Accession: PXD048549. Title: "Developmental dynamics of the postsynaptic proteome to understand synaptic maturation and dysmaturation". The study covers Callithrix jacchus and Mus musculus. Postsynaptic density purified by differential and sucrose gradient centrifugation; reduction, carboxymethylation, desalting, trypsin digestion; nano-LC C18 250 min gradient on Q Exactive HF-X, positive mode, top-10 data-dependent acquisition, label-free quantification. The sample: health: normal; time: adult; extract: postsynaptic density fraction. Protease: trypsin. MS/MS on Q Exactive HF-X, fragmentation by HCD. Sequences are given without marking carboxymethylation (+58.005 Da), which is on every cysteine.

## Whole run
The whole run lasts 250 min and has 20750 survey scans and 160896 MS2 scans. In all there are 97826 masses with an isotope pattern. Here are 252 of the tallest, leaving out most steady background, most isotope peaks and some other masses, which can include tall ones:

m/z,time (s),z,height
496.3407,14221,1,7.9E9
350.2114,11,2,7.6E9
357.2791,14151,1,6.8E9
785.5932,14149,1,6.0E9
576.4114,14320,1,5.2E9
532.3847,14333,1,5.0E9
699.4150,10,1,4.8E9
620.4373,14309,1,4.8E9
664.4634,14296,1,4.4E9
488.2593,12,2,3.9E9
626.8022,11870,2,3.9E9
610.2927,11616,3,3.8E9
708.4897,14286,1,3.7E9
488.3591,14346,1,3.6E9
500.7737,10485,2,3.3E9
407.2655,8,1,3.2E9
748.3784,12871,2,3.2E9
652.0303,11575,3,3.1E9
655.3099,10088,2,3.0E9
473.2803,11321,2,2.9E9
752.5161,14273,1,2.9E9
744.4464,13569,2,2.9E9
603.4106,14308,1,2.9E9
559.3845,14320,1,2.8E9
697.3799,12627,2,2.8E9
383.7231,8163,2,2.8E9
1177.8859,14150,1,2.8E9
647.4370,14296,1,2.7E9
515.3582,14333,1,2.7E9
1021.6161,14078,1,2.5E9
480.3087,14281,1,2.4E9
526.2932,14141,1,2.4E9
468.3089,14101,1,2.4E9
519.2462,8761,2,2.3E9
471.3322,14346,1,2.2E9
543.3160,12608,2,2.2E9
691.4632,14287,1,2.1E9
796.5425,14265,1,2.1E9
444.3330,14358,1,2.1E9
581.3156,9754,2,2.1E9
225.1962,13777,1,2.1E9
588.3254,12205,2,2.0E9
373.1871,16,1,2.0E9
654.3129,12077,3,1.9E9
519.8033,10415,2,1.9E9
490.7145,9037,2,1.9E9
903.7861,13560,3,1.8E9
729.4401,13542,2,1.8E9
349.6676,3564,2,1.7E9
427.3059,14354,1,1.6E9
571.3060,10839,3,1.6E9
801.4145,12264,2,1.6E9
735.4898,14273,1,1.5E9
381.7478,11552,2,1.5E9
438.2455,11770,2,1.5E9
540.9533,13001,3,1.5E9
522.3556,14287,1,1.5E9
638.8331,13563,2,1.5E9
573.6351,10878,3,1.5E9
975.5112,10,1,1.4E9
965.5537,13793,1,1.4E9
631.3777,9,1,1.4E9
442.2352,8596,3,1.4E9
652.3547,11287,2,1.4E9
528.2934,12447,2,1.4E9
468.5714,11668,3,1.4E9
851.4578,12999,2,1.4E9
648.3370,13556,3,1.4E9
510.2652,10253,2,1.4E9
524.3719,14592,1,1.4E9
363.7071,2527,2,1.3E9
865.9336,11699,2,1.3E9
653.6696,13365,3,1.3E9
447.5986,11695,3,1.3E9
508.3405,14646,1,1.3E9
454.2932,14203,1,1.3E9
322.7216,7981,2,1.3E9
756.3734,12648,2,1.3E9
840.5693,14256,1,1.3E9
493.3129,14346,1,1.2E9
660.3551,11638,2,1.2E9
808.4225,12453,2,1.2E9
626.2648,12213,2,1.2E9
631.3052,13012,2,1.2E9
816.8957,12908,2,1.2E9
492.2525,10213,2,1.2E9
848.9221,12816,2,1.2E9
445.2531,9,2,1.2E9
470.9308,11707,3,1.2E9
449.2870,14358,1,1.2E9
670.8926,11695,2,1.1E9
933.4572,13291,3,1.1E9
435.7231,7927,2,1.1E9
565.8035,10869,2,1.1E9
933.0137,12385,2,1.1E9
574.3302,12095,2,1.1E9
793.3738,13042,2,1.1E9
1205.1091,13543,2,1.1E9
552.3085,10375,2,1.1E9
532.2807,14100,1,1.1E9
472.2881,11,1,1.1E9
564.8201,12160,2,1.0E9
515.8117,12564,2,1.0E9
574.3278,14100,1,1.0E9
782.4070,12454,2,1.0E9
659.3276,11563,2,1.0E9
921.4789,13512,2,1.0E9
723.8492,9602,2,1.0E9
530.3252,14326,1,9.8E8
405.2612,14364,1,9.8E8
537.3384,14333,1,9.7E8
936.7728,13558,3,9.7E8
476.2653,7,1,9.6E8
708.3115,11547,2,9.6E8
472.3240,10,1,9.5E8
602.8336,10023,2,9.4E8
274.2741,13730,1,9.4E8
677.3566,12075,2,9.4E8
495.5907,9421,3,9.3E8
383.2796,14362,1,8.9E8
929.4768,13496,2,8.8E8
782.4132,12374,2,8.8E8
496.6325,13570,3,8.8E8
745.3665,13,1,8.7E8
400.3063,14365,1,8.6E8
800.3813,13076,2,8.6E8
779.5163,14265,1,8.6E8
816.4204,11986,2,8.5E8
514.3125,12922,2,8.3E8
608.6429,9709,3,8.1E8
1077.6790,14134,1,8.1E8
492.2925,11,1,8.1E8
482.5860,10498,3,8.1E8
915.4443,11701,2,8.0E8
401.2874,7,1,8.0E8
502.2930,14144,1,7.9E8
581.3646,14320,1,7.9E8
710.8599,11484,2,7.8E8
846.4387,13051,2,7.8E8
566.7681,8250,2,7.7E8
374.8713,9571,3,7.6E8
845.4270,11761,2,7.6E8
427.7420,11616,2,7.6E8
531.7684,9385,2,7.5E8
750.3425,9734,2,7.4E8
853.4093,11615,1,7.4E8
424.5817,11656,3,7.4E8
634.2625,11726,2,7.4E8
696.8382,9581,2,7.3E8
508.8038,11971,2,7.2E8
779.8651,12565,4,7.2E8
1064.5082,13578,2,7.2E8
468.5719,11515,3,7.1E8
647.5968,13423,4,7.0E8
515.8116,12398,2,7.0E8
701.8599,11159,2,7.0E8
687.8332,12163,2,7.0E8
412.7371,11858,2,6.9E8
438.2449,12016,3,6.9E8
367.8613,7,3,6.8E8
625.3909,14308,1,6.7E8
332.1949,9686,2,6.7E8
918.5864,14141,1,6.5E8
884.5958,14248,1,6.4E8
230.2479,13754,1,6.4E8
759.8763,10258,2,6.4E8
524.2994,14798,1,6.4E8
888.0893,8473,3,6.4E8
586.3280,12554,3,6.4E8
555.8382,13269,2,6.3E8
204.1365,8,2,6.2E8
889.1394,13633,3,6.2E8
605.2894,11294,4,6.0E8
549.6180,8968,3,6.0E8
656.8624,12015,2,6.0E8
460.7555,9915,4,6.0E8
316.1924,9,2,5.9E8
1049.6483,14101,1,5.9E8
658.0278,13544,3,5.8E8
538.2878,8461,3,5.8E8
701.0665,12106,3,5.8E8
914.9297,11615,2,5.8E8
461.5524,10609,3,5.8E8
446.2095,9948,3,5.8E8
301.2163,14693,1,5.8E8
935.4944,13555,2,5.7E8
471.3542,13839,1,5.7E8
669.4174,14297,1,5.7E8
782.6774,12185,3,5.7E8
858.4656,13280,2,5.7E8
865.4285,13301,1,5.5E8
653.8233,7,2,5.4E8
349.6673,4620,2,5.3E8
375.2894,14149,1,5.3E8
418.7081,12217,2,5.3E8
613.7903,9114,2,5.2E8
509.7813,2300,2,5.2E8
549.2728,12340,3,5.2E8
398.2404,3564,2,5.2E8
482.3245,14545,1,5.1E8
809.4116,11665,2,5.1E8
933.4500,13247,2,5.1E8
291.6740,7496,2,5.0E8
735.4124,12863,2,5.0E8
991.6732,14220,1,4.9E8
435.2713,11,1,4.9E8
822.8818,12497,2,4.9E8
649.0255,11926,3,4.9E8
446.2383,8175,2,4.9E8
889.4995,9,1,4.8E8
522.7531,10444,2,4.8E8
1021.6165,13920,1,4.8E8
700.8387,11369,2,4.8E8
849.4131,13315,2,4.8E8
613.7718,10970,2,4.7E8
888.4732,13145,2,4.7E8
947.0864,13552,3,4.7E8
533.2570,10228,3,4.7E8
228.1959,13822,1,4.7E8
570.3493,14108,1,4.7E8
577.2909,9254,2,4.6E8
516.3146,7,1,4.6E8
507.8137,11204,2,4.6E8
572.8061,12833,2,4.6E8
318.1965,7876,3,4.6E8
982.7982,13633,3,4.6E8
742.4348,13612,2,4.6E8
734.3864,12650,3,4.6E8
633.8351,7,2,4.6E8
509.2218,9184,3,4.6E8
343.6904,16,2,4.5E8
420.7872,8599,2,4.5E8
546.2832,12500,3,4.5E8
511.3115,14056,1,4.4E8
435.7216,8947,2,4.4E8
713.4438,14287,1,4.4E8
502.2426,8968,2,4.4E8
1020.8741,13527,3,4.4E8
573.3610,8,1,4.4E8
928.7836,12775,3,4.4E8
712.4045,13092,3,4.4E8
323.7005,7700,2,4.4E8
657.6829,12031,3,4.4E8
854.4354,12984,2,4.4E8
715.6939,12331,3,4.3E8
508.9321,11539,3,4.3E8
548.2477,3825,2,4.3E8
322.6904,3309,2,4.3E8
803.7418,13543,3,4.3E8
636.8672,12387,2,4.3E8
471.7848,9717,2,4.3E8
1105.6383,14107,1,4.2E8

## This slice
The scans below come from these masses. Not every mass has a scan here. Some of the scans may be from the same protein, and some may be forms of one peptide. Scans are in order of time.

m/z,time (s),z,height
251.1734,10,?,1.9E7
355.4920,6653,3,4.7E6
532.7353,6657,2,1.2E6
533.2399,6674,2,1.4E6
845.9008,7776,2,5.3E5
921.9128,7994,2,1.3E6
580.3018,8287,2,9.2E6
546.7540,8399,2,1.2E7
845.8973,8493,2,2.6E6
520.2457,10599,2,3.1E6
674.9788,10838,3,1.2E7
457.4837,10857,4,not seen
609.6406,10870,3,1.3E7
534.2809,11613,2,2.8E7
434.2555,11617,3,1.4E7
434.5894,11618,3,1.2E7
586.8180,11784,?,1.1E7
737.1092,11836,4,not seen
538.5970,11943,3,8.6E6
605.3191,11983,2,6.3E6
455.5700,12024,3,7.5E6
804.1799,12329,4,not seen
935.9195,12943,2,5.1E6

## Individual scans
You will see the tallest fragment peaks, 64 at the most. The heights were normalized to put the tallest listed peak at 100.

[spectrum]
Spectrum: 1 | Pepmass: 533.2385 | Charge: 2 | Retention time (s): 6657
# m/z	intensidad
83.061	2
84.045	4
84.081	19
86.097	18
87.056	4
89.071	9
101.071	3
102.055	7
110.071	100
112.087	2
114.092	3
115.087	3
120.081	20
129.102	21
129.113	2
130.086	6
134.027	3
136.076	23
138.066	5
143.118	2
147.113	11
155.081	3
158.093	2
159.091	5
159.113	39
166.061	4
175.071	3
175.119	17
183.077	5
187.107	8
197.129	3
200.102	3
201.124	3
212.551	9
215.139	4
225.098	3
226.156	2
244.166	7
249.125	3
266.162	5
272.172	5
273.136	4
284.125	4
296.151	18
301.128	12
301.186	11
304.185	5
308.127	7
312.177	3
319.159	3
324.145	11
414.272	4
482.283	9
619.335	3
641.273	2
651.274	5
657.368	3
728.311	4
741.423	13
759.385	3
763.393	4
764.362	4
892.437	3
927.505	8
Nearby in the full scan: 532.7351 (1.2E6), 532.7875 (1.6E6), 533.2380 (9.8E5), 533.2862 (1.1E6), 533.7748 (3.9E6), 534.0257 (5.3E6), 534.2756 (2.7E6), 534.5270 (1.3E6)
Fragment assignments: y1 +K (147.11) | y2 +C (308.13) | y4 +WF (641.27) | y5 +S (728.31) | b2 +AQ (200.10) | y1-18 (129.10) | y1-17 (130.09) | b2-17 (183.08) | immonium Q-17 (84.05) | immonium K-17 (84.08) | immonium Q (101.07) | immonium H (110.07) | immonium F (120.08) | immonium W (159.09)
Peptide: AQHSWFCK picked at isotope +1 (confidence 65%); or other (confidence 35%)

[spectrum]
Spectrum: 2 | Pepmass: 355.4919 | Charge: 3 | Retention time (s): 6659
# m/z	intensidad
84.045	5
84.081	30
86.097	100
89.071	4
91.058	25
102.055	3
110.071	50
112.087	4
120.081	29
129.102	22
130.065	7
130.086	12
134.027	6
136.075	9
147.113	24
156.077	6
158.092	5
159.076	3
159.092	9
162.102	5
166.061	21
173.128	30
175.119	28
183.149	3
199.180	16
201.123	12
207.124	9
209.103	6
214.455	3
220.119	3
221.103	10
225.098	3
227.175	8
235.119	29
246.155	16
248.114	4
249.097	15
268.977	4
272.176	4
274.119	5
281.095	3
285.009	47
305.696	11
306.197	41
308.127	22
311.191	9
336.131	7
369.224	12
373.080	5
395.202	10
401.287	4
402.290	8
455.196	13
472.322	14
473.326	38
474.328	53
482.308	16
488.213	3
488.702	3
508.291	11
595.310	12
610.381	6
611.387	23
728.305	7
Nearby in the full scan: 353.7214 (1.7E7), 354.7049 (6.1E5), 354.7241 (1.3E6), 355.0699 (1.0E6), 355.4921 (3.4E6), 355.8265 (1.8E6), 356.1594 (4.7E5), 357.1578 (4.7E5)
Fragment assignments: y1 +K (147.11) | y2 +C (308.13) | y3 +F (455.20) | y5 +SW (728.31) | y1-18 (129.10) | y1-17 (130.09) | y7-18^2 (488.21) | y7-17^2 (488.70) | immonium Q-17 (84.05) | immonium K-17 (84.08) | immonium H (110.07) | immonium F (120.08) | immonium W (159.09)
Peptide: AQHSWFCK (confidence 99%)

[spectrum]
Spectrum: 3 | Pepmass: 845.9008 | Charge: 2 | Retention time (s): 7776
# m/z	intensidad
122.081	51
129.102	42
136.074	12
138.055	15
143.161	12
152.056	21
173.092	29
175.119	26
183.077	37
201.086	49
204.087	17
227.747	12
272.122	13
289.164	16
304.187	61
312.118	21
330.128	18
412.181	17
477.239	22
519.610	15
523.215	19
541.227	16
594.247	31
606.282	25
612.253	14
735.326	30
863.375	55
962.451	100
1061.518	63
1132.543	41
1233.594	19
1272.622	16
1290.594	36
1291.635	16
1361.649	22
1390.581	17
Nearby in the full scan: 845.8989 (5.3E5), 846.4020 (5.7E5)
Fragment assignments: y1 +R (175.12) | y5 (477.24) | y6 +E (606.28) | y7 +E (735.33) | y8 +Q (863.38) | y9 +V (962.45) | y10 +V (1061.52) | y11 +A (1132.54) | y12 +T (1233.59) | y14 +AG (1361.65) | b2 +EA (201.09) | b3 +E (330.13) | y13-18 (1272.62) | b2-18 (183.08) | b3-18 (312.12) | b6-18 (541.23) | b7-18 (612.25) | a2 (173.09) | AEA internal (272.12)
Peptide: EAEAGTAVVQEESSAGR (confidence 99%)

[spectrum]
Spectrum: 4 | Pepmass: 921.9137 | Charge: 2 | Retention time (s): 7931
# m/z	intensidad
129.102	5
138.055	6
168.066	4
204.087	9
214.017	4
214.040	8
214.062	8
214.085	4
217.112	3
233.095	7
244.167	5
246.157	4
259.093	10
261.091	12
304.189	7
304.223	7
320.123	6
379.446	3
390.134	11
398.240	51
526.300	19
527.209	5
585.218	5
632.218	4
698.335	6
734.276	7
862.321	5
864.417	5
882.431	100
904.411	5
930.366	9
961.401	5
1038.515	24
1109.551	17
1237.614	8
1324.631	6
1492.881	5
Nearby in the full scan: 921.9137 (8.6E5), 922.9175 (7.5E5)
Fragment assignments: y2 +PK (244.17) | y4 +PG (398.24) | y6 +GA (526.30) | y8 +GN(deam) (698.34) | y10 +PS (882.43) | y12 +GV (1038.52) | y13 +A (1109.55) | y15 +GA (1237.61) | y16 +S (1324.63) | b2 +ME (261.09) | b3 +E (390.13) | b7 (734.28) | b9 +AG (862.32) | b10 +V (961.40) | y1-18 (129.10) | y10-18 (864.42) | a2 (233.10) | EE internal (259.09)
Peptide: MEEESGAAGVPSGN(deam)GAPGPK (confidence 98%)

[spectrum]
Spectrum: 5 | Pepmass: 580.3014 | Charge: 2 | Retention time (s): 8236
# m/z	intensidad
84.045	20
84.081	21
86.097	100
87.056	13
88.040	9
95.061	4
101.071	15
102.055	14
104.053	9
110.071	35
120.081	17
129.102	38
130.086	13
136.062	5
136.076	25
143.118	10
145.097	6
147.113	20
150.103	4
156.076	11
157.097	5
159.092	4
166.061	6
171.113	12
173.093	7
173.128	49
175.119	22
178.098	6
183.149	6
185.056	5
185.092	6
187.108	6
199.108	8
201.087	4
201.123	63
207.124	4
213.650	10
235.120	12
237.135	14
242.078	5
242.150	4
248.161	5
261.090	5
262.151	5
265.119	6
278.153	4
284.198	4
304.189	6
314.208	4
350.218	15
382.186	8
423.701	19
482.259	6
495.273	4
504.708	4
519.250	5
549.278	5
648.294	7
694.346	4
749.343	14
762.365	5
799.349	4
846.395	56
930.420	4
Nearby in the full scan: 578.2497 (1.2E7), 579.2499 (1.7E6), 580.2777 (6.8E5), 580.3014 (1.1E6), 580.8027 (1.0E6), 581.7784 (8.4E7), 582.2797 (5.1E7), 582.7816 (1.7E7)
Fragment assignments: y1 +R (175.12) | y2 +S (262.15) | y4 +QE (519.25) | y5 +E (648.29) | y6 +T (749.34) | y7 +P (846.40) | y7^2 (423.70) | b2 +SL (201.12) | b3 +L (314.21) | a2 (173.13) | PT-28 internal (171.11) | PT internal (199.11) | immonium E-18 (84.05) | immonium L/I (86.10) | immonium Q (101.07) | immonium E (102.06)
Peptide: SLLPTEQESR (confidence 99%)

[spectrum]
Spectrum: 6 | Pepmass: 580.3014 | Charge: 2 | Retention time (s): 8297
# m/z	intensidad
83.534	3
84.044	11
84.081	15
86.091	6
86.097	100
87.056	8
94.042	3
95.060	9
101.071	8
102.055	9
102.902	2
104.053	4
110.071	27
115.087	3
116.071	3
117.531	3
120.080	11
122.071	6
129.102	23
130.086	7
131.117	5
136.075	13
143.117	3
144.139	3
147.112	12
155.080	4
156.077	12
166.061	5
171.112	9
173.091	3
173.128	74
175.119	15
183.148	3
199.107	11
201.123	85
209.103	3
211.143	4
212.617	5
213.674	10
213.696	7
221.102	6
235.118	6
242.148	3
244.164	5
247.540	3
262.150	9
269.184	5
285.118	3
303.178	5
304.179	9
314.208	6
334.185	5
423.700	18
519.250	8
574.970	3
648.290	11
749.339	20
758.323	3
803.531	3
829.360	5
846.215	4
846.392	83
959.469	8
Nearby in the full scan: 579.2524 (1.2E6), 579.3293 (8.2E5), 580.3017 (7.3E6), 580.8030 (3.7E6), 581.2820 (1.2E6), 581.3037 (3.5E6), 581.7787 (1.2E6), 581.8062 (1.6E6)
Same precursor as scan 5. Shared peaks include scan 5's b3, y1, y2, y4, y5, y6, y7 and y7^2.
Fragment assignments: y1 +R (175.12) | y2 +S (262.15) | y4 +QE (519.25) | y5 +E (648.29) | y6 +T (749.34) | y7 +P (846.39) | y7^2 (423.70) | y8 +L (959.47) | b2 +SL (201.12) | b3 +L (314.21) | y7-17 (829.36) | a2 (173.13) | PT-28 internal (171.11) | LP-28 internal (183.15) | PT internal (199.11) | LP internal (211.14) | immonium E-18 (84.04) | immonium L/I (86.10) | immonium Q (101.07) | immonium E (102.06)
Peptide: SLLPTEQESR (confidence 99%)

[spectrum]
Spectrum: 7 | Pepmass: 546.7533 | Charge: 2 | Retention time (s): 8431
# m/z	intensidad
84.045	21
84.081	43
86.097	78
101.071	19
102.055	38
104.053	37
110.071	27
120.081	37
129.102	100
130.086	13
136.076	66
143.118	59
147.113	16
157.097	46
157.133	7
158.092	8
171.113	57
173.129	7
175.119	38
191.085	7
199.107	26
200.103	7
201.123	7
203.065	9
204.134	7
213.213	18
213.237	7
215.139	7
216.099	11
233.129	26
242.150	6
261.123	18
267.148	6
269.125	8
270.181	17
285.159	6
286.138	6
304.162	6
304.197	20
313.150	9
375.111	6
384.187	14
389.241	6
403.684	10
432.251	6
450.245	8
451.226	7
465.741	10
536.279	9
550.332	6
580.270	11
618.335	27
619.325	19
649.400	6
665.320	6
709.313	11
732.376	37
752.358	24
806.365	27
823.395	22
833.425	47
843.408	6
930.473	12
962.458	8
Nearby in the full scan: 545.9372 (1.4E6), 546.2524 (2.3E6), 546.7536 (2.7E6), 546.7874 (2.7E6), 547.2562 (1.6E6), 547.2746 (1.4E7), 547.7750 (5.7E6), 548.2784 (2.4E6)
Fragment assignments: y1 +R (175.12) | y2 +E (304.16) | y3 +F (451.23) | y4 +E (580.27) | y5 +E (709.31) | y6 +P (806.37) | y6^2 (403.68) | b2 +GV (157.10) | b3 +E (286.14) | y1-17 (158.09) | a2 (129.10) | immonium E-18 (84.05) | immonium E (102.06) | immonium F (120.08)
Peptide: GVEPEEFER picked at isotope +1 (confidence 99%)

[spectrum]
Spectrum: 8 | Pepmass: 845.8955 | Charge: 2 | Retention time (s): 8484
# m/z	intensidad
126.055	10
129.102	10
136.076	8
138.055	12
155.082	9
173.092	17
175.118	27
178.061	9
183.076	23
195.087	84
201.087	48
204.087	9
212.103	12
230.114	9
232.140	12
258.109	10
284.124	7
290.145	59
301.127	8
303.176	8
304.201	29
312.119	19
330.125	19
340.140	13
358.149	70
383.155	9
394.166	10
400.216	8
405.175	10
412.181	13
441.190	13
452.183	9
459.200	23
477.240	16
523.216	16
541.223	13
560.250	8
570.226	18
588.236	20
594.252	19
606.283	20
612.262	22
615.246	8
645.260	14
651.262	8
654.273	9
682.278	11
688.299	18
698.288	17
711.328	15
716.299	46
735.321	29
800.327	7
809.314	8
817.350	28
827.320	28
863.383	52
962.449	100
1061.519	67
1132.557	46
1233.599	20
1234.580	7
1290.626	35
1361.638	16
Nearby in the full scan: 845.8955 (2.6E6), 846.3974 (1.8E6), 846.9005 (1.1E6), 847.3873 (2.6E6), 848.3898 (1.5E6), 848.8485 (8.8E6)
Same precursor as scan 3, but 12 min later. The peaks in common include that scan's y5, y6, y7, y8, y9, y10, y11 and y12.
Fragment assignments: y1 +R (175.12) | y2 +G (232.14) | y3 +A (303.18) | y5 +SS (477.24) | y6 +E (606.28) | y7 +E (735.32) | y8 +Q (863.38) | y9 +V (962.45) | y10 +V (1061.52) | y11 +A (1132.56) | y12 +T (1233.60) | y13 +G (1290.63) | b2 +EA (201.09) | b3 +E (330.13) | b2-18 (183.08) | b3-18 (312.12) | b4-18 (383.16) | b6-18 (541.22) | b7-18 (612.26) | b8-18 (711.33) | a2 (173.09) | AGT-18 internal (212.10) | AGT internal (230.11) | QE internal (258.11)
Peptide: EAEAGTAVVQEESSAGR (confidence 99%)

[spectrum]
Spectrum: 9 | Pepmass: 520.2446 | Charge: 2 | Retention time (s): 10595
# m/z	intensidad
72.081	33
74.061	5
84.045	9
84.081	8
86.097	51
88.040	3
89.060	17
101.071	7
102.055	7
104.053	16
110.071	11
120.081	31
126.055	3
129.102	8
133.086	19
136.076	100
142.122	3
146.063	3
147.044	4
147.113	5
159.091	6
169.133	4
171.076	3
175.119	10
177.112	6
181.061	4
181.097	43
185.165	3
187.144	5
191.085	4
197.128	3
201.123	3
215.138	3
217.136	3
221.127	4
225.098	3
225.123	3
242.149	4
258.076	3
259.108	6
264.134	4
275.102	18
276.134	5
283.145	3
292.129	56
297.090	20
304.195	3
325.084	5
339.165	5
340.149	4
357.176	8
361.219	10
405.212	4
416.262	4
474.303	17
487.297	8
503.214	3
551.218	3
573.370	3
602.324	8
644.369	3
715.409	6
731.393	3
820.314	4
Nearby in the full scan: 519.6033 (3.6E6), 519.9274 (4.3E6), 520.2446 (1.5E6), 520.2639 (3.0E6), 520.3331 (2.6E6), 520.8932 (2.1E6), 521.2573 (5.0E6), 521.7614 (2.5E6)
Fragment assignments: y1 +R (175.12) | y4 +GLA (416.26) | y5 +A (487.30) | y6 +D (602.32) | y7 +L (715.41) | b2 +CY (325.08) | a2 (297.09) | AGL internal (242.15) | LDAG internal (357.18) | immonium L/I (86.10) | immonium D (88.04) | immonium Y (136.08)
Peptide: CYLDAGLAR (confidence 55%); or other (confidence 45%)

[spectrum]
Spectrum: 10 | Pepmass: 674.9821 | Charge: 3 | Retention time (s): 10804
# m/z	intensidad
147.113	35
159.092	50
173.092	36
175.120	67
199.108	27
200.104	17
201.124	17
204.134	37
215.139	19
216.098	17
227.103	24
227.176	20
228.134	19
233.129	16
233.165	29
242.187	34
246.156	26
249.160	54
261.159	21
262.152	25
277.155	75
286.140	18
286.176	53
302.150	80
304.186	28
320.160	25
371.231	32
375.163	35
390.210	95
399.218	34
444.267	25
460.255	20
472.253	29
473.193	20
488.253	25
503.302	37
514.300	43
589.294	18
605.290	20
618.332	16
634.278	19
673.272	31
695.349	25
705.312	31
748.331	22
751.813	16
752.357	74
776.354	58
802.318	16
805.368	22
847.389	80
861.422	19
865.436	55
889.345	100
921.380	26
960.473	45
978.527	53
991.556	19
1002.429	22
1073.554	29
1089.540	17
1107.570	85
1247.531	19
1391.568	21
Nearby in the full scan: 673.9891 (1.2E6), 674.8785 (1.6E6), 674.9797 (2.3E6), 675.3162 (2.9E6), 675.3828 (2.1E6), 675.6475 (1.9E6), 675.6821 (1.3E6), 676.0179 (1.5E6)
Fragment assignments: y1 +R (175.12) | y3 +CH (473.19) | y5 +AE (673.27) | y6 +E (802.32) | y7 +S (889.35) | y8 +I (1002.43) | y11 +GST (1247.53) | b2 +AT (173.09) | b3 +F (320.16) | y14-17^2 (751.81) | b3-18 (302.15) | FLAQ internal (460.26)
Peptide: ATFLAQGSGSTISEAECHR (confidence 90%)

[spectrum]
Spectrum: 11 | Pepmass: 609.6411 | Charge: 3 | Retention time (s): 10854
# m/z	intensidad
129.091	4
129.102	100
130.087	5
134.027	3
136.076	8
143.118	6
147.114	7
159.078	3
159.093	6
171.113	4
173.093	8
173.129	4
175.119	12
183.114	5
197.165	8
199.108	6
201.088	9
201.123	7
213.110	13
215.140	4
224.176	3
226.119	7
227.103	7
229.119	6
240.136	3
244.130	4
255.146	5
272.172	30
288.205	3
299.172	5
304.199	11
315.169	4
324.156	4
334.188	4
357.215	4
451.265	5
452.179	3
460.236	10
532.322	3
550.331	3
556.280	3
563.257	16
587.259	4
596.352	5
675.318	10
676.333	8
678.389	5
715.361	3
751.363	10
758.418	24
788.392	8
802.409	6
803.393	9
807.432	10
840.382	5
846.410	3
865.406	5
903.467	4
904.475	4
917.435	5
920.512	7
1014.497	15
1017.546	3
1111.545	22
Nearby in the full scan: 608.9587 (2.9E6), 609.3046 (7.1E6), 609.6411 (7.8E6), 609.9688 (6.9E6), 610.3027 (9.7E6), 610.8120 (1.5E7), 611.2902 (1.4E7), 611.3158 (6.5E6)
Fragment assignments: y1 +R (175.12) | y2 +P (272.17) | y5 +CLE (675.32) | y6 +I (788.39) | y7 +E (917.44) | y8 +P (1014.50) | y9 +P (1111.55) | y9^2 (556.28) | b3 +KLD (357.22) | b5 +DD (587.26) | b6 +K (715.36) | y2-17 (255.15) | b2-18 (224.18) | PPE internal (324.16)
Peptide: KLDDDKPPEICLEPR picked at isotope +1 (confidence 98%)

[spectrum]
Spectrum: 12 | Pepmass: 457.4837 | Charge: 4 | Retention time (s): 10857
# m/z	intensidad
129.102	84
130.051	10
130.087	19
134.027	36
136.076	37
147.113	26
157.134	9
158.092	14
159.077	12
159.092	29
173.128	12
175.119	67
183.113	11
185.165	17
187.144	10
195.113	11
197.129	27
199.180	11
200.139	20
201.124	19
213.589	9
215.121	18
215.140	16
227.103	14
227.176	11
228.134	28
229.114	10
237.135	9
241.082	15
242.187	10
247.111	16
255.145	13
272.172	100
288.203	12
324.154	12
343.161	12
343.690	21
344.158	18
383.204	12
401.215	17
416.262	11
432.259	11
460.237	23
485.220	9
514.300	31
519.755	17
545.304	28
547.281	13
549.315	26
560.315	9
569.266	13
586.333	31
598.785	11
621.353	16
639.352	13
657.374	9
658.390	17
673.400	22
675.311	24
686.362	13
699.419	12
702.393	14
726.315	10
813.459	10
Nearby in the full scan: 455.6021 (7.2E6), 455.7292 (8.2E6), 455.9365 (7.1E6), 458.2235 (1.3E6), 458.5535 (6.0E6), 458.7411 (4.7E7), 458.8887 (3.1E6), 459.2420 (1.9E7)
Fragment assignments: y1 +R (175.12) | y2 +P (272.17) | y3 +E (401.22) | y4 +L (514.30) | y5 +C (675.31) | b2 +KL (242.19) | b9^2 (519.76) | y1-17 (158.09) | y2-17 (255.15) | y3-18 (383.20) | PPE internal (324.15)
Peptide: KLDDDKPPEICLEPR picked at isotope +1 (confidence 99%)

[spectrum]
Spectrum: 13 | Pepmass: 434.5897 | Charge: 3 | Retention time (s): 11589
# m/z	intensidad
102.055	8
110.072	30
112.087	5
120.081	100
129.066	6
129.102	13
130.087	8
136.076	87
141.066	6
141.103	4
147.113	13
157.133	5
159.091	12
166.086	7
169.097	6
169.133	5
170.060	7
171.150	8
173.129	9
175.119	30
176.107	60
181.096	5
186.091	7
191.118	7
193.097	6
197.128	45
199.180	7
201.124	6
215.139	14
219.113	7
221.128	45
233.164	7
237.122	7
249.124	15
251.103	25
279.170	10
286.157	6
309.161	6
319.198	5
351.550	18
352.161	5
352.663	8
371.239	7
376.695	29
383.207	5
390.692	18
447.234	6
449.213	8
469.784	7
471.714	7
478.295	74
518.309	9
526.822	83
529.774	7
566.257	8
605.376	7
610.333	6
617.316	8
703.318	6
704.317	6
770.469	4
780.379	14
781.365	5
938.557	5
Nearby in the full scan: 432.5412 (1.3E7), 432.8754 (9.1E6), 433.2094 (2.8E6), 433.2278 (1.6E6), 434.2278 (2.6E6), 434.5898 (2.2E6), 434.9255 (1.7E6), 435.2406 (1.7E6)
Fragment assignments: y1 +R (175.12) | y3 +PV (371.24) | y8^2 (478.30) | y8^3 (319.20) | y9^2 +P (526.82) | y9^3 (351.55) | b2 +FT (249.12) | y6-17 (770.47) | y8-17 (938.56) | y8-17^2 (469.78) | y9-17^2 (518.31) | a2 (221.13) | immonium R-17 (112.09) | immonium F (120.08)
Peptide: FTPPAFIRPVR picked at isotope +1 (confidence 75%); or other (confidence 25%)

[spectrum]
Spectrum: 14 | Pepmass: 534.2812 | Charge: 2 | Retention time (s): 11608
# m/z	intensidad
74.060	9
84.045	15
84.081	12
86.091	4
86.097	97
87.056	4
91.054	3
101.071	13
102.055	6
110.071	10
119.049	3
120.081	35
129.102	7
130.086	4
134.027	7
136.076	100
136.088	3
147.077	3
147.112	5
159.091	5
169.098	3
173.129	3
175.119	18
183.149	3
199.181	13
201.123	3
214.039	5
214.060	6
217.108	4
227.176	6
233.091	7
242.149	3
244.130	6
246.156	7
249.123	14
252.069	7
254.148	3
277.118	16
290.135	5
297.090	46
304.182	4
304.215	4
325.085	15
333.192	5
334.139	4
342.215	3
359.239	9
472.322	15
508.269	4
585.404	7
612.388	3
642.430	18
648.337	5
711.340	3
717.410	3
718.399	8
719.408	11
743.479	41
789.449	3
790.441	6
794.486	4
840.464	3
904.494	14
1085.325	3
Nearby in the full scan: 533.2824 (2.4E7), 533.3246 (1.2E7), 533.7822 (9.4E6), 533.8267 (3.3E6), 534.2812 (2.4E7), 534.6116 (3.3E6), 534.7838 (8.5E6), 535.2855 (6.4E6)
Fragment assignments: y1 +R (175.12) | y2 +A (246.16) | y3 +L (359.24) | y4 +L (472.32) | y5 +L (585.40) | y6 +G (642.43) | y7 +T (743.48) | y8 +C (904.49) | b2 +YC (325.09) | y3-17 (342.22) | a2 (297.09) | LL-28 internal (199.18) | LL internal (227.18) | immonium T (74.06) | immonium L/I (86.10) | immonium Y (136.08)
Peptide: YCTGLLLAR (confidence 99%)

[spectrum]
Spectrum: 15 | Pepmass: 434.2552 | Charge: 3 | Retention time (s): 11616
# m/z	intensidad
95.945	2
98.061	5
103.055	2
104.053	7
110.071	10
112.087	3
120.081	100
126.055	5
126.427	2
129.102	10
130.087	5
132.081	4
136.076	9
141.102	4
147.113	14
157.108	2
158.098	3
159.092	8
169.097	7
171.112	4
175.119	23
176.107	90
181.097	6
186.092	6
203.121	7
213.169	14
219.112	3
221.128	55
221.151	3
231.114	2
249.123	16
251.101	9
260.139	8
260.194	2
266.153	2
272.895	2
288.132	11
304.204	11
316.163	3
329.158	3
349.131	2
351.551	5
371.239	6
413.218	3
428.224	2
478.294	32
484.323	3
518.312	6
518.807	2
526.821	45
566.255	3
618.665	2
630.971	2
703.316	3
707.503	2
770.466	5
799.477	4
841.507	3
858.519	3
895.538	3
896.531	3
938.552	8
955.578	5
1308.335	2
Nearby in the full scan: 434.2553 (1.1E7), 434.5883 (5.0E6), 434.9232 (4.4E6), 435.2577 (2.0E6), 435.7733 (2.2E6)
Fragment assignments: y1 +R (175.12) | y3 +PV (371.24) | y8 (955.58) | y8^2 (478.29) | y9^2 +P (526.82) | y9^3 (351.55) | b2 +FT (249.12) | y1-18 (157.11) | y6-17 (770.47) | y7-17 (841.51) | y8-17 (938.55) | y9-17^2 (518.31) | b2-18 (231.11) | a2 (221.13) | PA-28 internal (141.10) | PA internal (169.10) | AF internal (219.11) | PAF internal (316.16) | PPAF internal (413.22) | immonium R-17 (112.09) | immonium F (120.08)
Peptide: FTPPAFIRPVR (confidence 85%); or other (confidence 15%)

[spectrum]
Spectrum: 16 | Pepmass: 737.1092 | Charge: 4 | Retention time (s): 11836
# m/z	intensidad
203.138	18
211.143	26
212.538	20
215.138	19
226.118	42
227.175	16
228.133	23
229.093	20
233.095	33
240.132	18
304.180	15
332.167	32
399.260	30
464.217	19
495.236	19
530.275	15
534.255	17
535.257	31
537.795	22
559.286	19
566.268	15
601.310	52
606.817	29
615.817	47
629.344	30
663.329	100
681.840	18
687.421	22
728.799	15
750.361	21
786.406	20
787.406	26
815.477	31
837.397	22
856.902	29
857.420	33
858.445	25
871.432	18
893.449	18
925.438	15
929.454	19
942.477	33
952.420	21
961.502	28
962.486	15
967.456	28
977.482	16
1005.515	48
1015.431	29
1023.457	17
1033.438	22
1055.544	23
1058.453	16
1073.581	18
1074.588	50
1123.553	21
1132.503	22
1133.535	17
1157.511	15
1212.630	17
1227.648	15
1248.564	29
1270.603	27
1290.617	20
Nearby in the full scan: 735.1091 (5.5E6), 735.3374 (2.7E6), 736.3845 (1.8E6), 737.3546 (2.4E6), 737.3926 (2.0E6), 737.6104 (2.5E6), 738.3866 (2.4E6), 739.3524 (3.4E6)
Fragment assignments: y5 (495.24) | y6 +A (566.27) | y7 +P (663.33) | y7^2 (332.17) | y8 +S (750.36) | y9 +S (837.40) | y10 +D (952.42) | y11 +A (1023.46) | y14 +GPI (1290.62) | b2 +RF (304.18) | b4 +PE (530.28) | b5 +A (601.31) | b9 (1033.44) | b10 +V (1132.50) | b16^2 (856.90) | b9-18 (1015.43) | b22-17^2 (1133.54)
Peptide: RFPEAPSCSVSISHVGPIADSSPASSSSK (confidence 90%)

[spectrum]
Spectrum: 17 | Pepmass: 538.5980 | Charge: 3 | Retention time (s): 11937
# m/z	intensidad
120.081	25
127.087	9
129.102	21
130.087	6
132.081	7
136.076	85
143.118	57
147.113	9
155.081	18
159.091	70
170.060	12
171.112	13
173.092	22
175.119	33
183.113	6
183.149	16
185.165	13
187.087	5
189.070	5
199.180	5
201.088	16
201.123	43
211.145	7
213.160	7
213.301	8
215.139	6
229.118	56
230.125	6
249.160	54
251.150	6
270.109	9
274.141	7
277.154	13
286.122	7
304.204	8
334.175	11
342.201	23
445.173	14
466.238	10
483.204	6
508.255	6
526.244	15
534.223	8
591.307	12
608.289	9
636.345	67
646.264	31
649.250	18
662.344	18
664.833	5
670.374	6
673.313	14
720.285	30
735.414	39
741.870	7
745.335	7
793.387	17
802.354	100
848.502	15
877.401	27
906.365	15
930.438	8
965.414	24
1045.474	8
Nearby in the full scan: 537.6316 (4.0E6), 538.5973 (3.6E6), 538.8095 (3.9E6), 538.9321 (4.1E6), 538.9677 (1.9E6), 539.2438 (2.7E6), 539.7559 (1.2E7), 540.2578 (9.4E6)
Fragment assignments: y1 +R (175.12) | y5 (591.31) | y6 +A (662.34) | y7 +M (793.39) | y8 +H (930.44) | y9 +D (1045.47) | y11^2 +GL (608.29) | y12^2 +L (664.83) | y14^2 +GP (741.87) | b2 +MG (189.07) | b3 +P (286.12)
Peptide: MGPLGLDHMASSIER (confidence 90%)

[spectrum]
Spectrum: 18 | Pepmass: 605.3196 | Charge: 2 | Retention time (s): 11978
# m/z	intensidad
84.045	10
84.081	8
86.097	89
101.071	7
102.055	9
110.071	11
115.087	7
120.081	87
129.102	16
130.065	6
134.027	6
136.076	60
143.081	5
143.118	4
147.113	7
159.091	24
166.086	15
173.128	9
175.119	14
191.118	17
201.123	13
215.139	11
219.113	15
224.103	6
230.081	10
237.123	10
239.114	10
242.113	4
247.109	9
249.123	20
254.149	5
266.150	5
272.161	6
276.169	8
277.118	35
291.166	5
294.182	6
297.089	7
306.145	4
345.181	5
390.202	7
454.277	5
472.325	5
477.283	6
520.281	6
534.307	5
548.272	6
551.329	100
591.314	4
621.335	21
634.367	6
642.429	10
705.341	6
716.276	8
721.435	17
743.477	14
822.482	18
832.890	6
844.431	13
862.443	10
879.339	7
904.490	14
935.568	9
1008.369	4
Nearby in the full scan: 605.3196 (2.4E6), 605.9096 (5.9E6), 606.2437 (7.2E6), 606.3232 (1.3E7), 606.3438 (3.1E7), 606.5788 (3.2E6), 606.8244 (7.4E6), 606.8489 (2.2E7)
Compared with scan 14, this peptide measures about 142.08 Da heavier. The peaks in common include that scan's y1, y4, y6, y7 and y8.
Fragment assignments: y1 +R (175.12) | y4 +LLA (472.33) | y6 +GL (642.43) | y7 +T (743.48) | y8 +C (904.49) | b2 +AA (143.08) | b3 +Y (306.15) | a2 (115.09) | TGL-18 internal (254.15) | TGL internal (272.16) | immonium L/I (86.10) | immonium Y (136.08)
Peptide: AAYCTGLLLAR (confidence 90%)

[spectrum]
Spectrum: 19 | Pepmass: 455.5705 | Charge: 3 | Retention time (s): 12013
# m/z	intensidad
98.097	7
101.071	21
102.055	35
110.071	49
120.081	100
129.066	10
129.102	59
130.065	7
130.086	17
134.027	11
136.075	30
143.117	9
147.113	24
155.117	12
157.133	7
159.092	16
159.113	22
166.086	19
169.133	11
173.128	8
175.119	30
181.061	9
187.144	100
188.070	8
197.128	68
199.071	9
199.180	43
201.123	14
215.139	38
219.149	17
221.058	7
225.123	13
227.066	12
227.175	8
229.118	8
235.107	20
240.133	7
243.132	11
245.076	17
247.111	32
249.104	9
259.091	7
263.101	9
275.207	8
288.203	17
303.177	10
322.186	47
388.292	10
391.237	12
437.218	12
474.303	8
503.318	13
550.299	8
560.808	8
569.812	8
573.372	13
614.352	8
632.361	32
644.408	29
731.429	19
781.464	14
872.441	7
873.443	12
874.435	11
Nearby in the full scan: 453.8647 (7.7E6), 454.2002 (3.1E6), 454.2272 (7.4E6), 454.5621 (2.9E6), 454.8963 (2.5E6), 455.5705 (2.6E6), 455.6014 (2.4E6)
Fragment assignments: y1 +K (147.11) | y2 +K (275.21) | y3 +L (388.29) | y4 +D (503.32) | y5 +E (632.36) | y6 +V (731.43) | b2 +EL (243.13) | y1-18 (129.10) | y1-17 (130.09) | y5-18 (614.35) | b2-18 (225.12) | a1 (102.06) | a2 (215.14) | immonium F (120.08)
Peptide: ELEDFVEDLKK (confidence 99%)

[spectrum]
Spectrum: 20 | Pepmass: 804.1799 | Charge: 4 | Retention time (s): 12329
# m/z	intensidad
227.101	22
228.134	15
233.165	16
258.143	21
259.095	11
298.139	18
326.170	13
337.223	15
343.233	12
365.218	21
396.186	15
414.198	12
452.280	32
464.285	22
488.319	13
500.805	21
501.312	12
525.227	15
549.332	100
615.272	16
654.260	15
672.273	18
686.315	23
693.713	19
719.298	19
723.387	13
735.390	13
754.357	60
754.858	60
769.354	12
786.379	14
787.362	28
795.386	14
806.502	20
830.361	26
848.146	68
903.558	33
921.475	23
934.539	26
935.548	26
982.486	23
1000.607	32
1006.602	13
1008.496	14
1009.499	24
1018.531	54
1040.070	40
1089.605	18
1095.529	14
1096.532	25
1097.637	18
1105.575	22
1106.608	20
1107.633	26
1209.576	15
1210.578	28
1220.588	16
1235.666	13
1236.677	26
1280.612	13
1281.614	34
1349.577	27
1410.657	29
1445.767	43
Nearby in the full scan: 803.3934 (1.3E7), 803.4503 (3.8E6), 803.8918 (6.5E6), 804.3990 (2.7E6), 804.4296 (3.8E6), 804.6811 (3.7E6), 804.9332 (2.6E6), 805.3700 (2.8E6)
Fragment assignments: y7 (806.50) | y8 +P (903.56) | y8^2 (452.28) | y9 +P (1000.61) | y9^2 (500.81) | y10^2 +P (549.33) | y21^2 (1040.07) | y21^3 (693.71) | y22^2 +V (1089.61) | y26^3 (848.15) | b3 +GGL (228.13) | b5 +GE (414.20) | b7 +EE (672.27) | b5-18 (396.19) | b6-18 (525.23) | PGPL internal (365.22) | PGPLV internal (464.29)
Peptide: GGLGEEEPGPLVGGGAGRPQMGLPPPPPALRPR (confidence 90%)

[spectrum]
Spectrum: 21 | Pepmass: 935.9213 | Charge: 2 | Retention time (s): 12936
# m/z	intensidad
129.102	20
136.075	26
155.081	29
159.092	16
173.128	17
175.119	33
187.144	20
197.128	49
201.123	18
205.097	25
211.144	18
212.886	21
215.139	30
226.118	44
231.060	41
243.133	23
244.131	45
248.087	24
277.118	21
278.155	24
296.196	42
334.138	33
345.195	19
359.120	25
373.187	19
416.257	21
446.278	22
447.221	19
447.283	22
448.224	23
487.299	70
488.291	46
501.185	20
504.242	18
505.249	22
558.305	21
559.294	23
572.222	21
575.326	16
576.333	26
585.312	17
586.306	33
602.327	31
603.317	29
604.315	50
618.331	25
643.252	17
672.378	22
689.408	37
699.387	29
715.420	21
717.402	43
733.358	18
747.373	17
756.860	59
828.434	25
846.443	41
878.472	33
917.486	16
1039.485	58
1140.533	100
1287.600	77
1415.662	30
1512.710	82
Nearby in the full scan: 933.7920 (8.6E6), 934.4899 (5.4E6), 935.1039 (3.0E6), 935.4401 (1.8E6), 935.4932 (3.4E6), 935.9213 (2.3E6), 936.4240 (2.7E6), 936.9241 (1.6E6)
Fragment assignments: y1 +R (175.12) | y4 +GLA (416.26) | y5 +A (487.30) | y6 +D (602.33) | y8 +YL (878.47) | y9 +C (1039.49) | y10 +T (1140.53) | y11 +F (1287.60) | y13 +GA (1415.66) | y14 +P (1512.71) | y14^2 (756.86) | b2 +DD (231.06) | b3 +Q (359.12) | PGA internal (226.12) | PGAF internal (373.19) | immonium Y (136.08)
Peptide: DDQPGAFTCYLDAGLAR (confidence 99%)

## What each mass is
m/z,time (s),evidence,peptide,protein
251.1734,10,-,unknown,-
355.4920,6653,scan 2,AQHSWFCK,PHF24
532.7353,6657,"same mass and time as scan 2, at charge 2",AQHSWFCK,PHF24
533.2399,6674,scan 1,AQHSWFCK picked at isotope +1 (uncertain),"PHF24, if the peptide is right"
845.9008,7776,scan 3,EAEAGTAVVQEESSAGR,PHF24
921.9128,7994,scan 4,MEEESGAAGVPSGN(deam)GAPGPK,HNRNPM
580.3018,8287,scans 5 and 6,SLLPTEQESR,PHF24
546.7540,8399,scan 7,GVEPEEFER picked at isotope +1,PHF24
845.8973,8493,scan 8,EAEAGTAVVQEESSAGR,PHF24
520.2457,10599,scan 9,CYLDAGLAR (uncertain),"Large ribosomal subunit protein uL18 (F7BQL6), if the peptide is right"
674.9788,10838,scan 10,ATFLAQGSGSTISEAECHR,PHF24
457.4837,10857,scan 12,KLDDDKPPEICLEPR picked at isotope +1,PHF24
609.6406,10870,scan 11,KLDDDKPPEICLEPR picked at isotope +1,PHF24
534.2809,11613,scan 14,YCTGLLLAR,Large ribosomal subunit protein uL18 (F7BQL6)
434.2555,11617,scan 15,FTPPAFIRPVR,PHF24
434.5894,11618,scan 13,FTPPAFIRPVR picked at isotope +1 (uncertain),"PHF24, if the peptide is right"
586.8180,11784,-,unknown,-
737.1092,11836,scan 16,RFPEAPSCSVSISHVGPIADSSPASSSSK,PHF24
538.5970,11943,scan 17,MGPLGLDHMASSIER,HNRNPM
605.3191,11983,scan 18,AAYCTGLLLAR,Large ribosomal subunit protein uL18 (F7BQL6)
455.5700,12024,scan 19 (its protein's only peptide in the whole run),ELEDFVEDLKK,Skt (rests on one peptide)
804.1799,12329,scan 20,GGLGEEEPGPLVGGGAGRPQMGLPPPPPALRPR,GIPC1
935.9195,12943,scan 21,DDQPGAFTCYLDAGLAR,Large ribosomal subunit protein uL18 (F7BQL6)

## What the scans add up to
- Scans 2, 3, 5, 6, 7, 8, 10, 11, 12, 15 and 16: 8 peptides of PHD finger protein 24 (PHF24, A0A2R8M6B2). These scans cover residues 263-279, 290-298, 302-327, 503-558 and 563-572 of its 603 residues. Scans 1 and 13 may belong here too.
- Scans 4 and 17: 2 peptides of Heterogeneous nuclear ribonucleoprotein M (HNRNPM, F7HCF7). These scans cover residues 18-37 and 457-471 of its 730 residues.
- Scans 14, 18 and 21: 3 peptides of Large ribosomal subunit protein uL18 (LOC103795690, F7BQL6). These scans cover residues 97-107 and 136-152 of its 297 residues. Scan 9 may belong here too.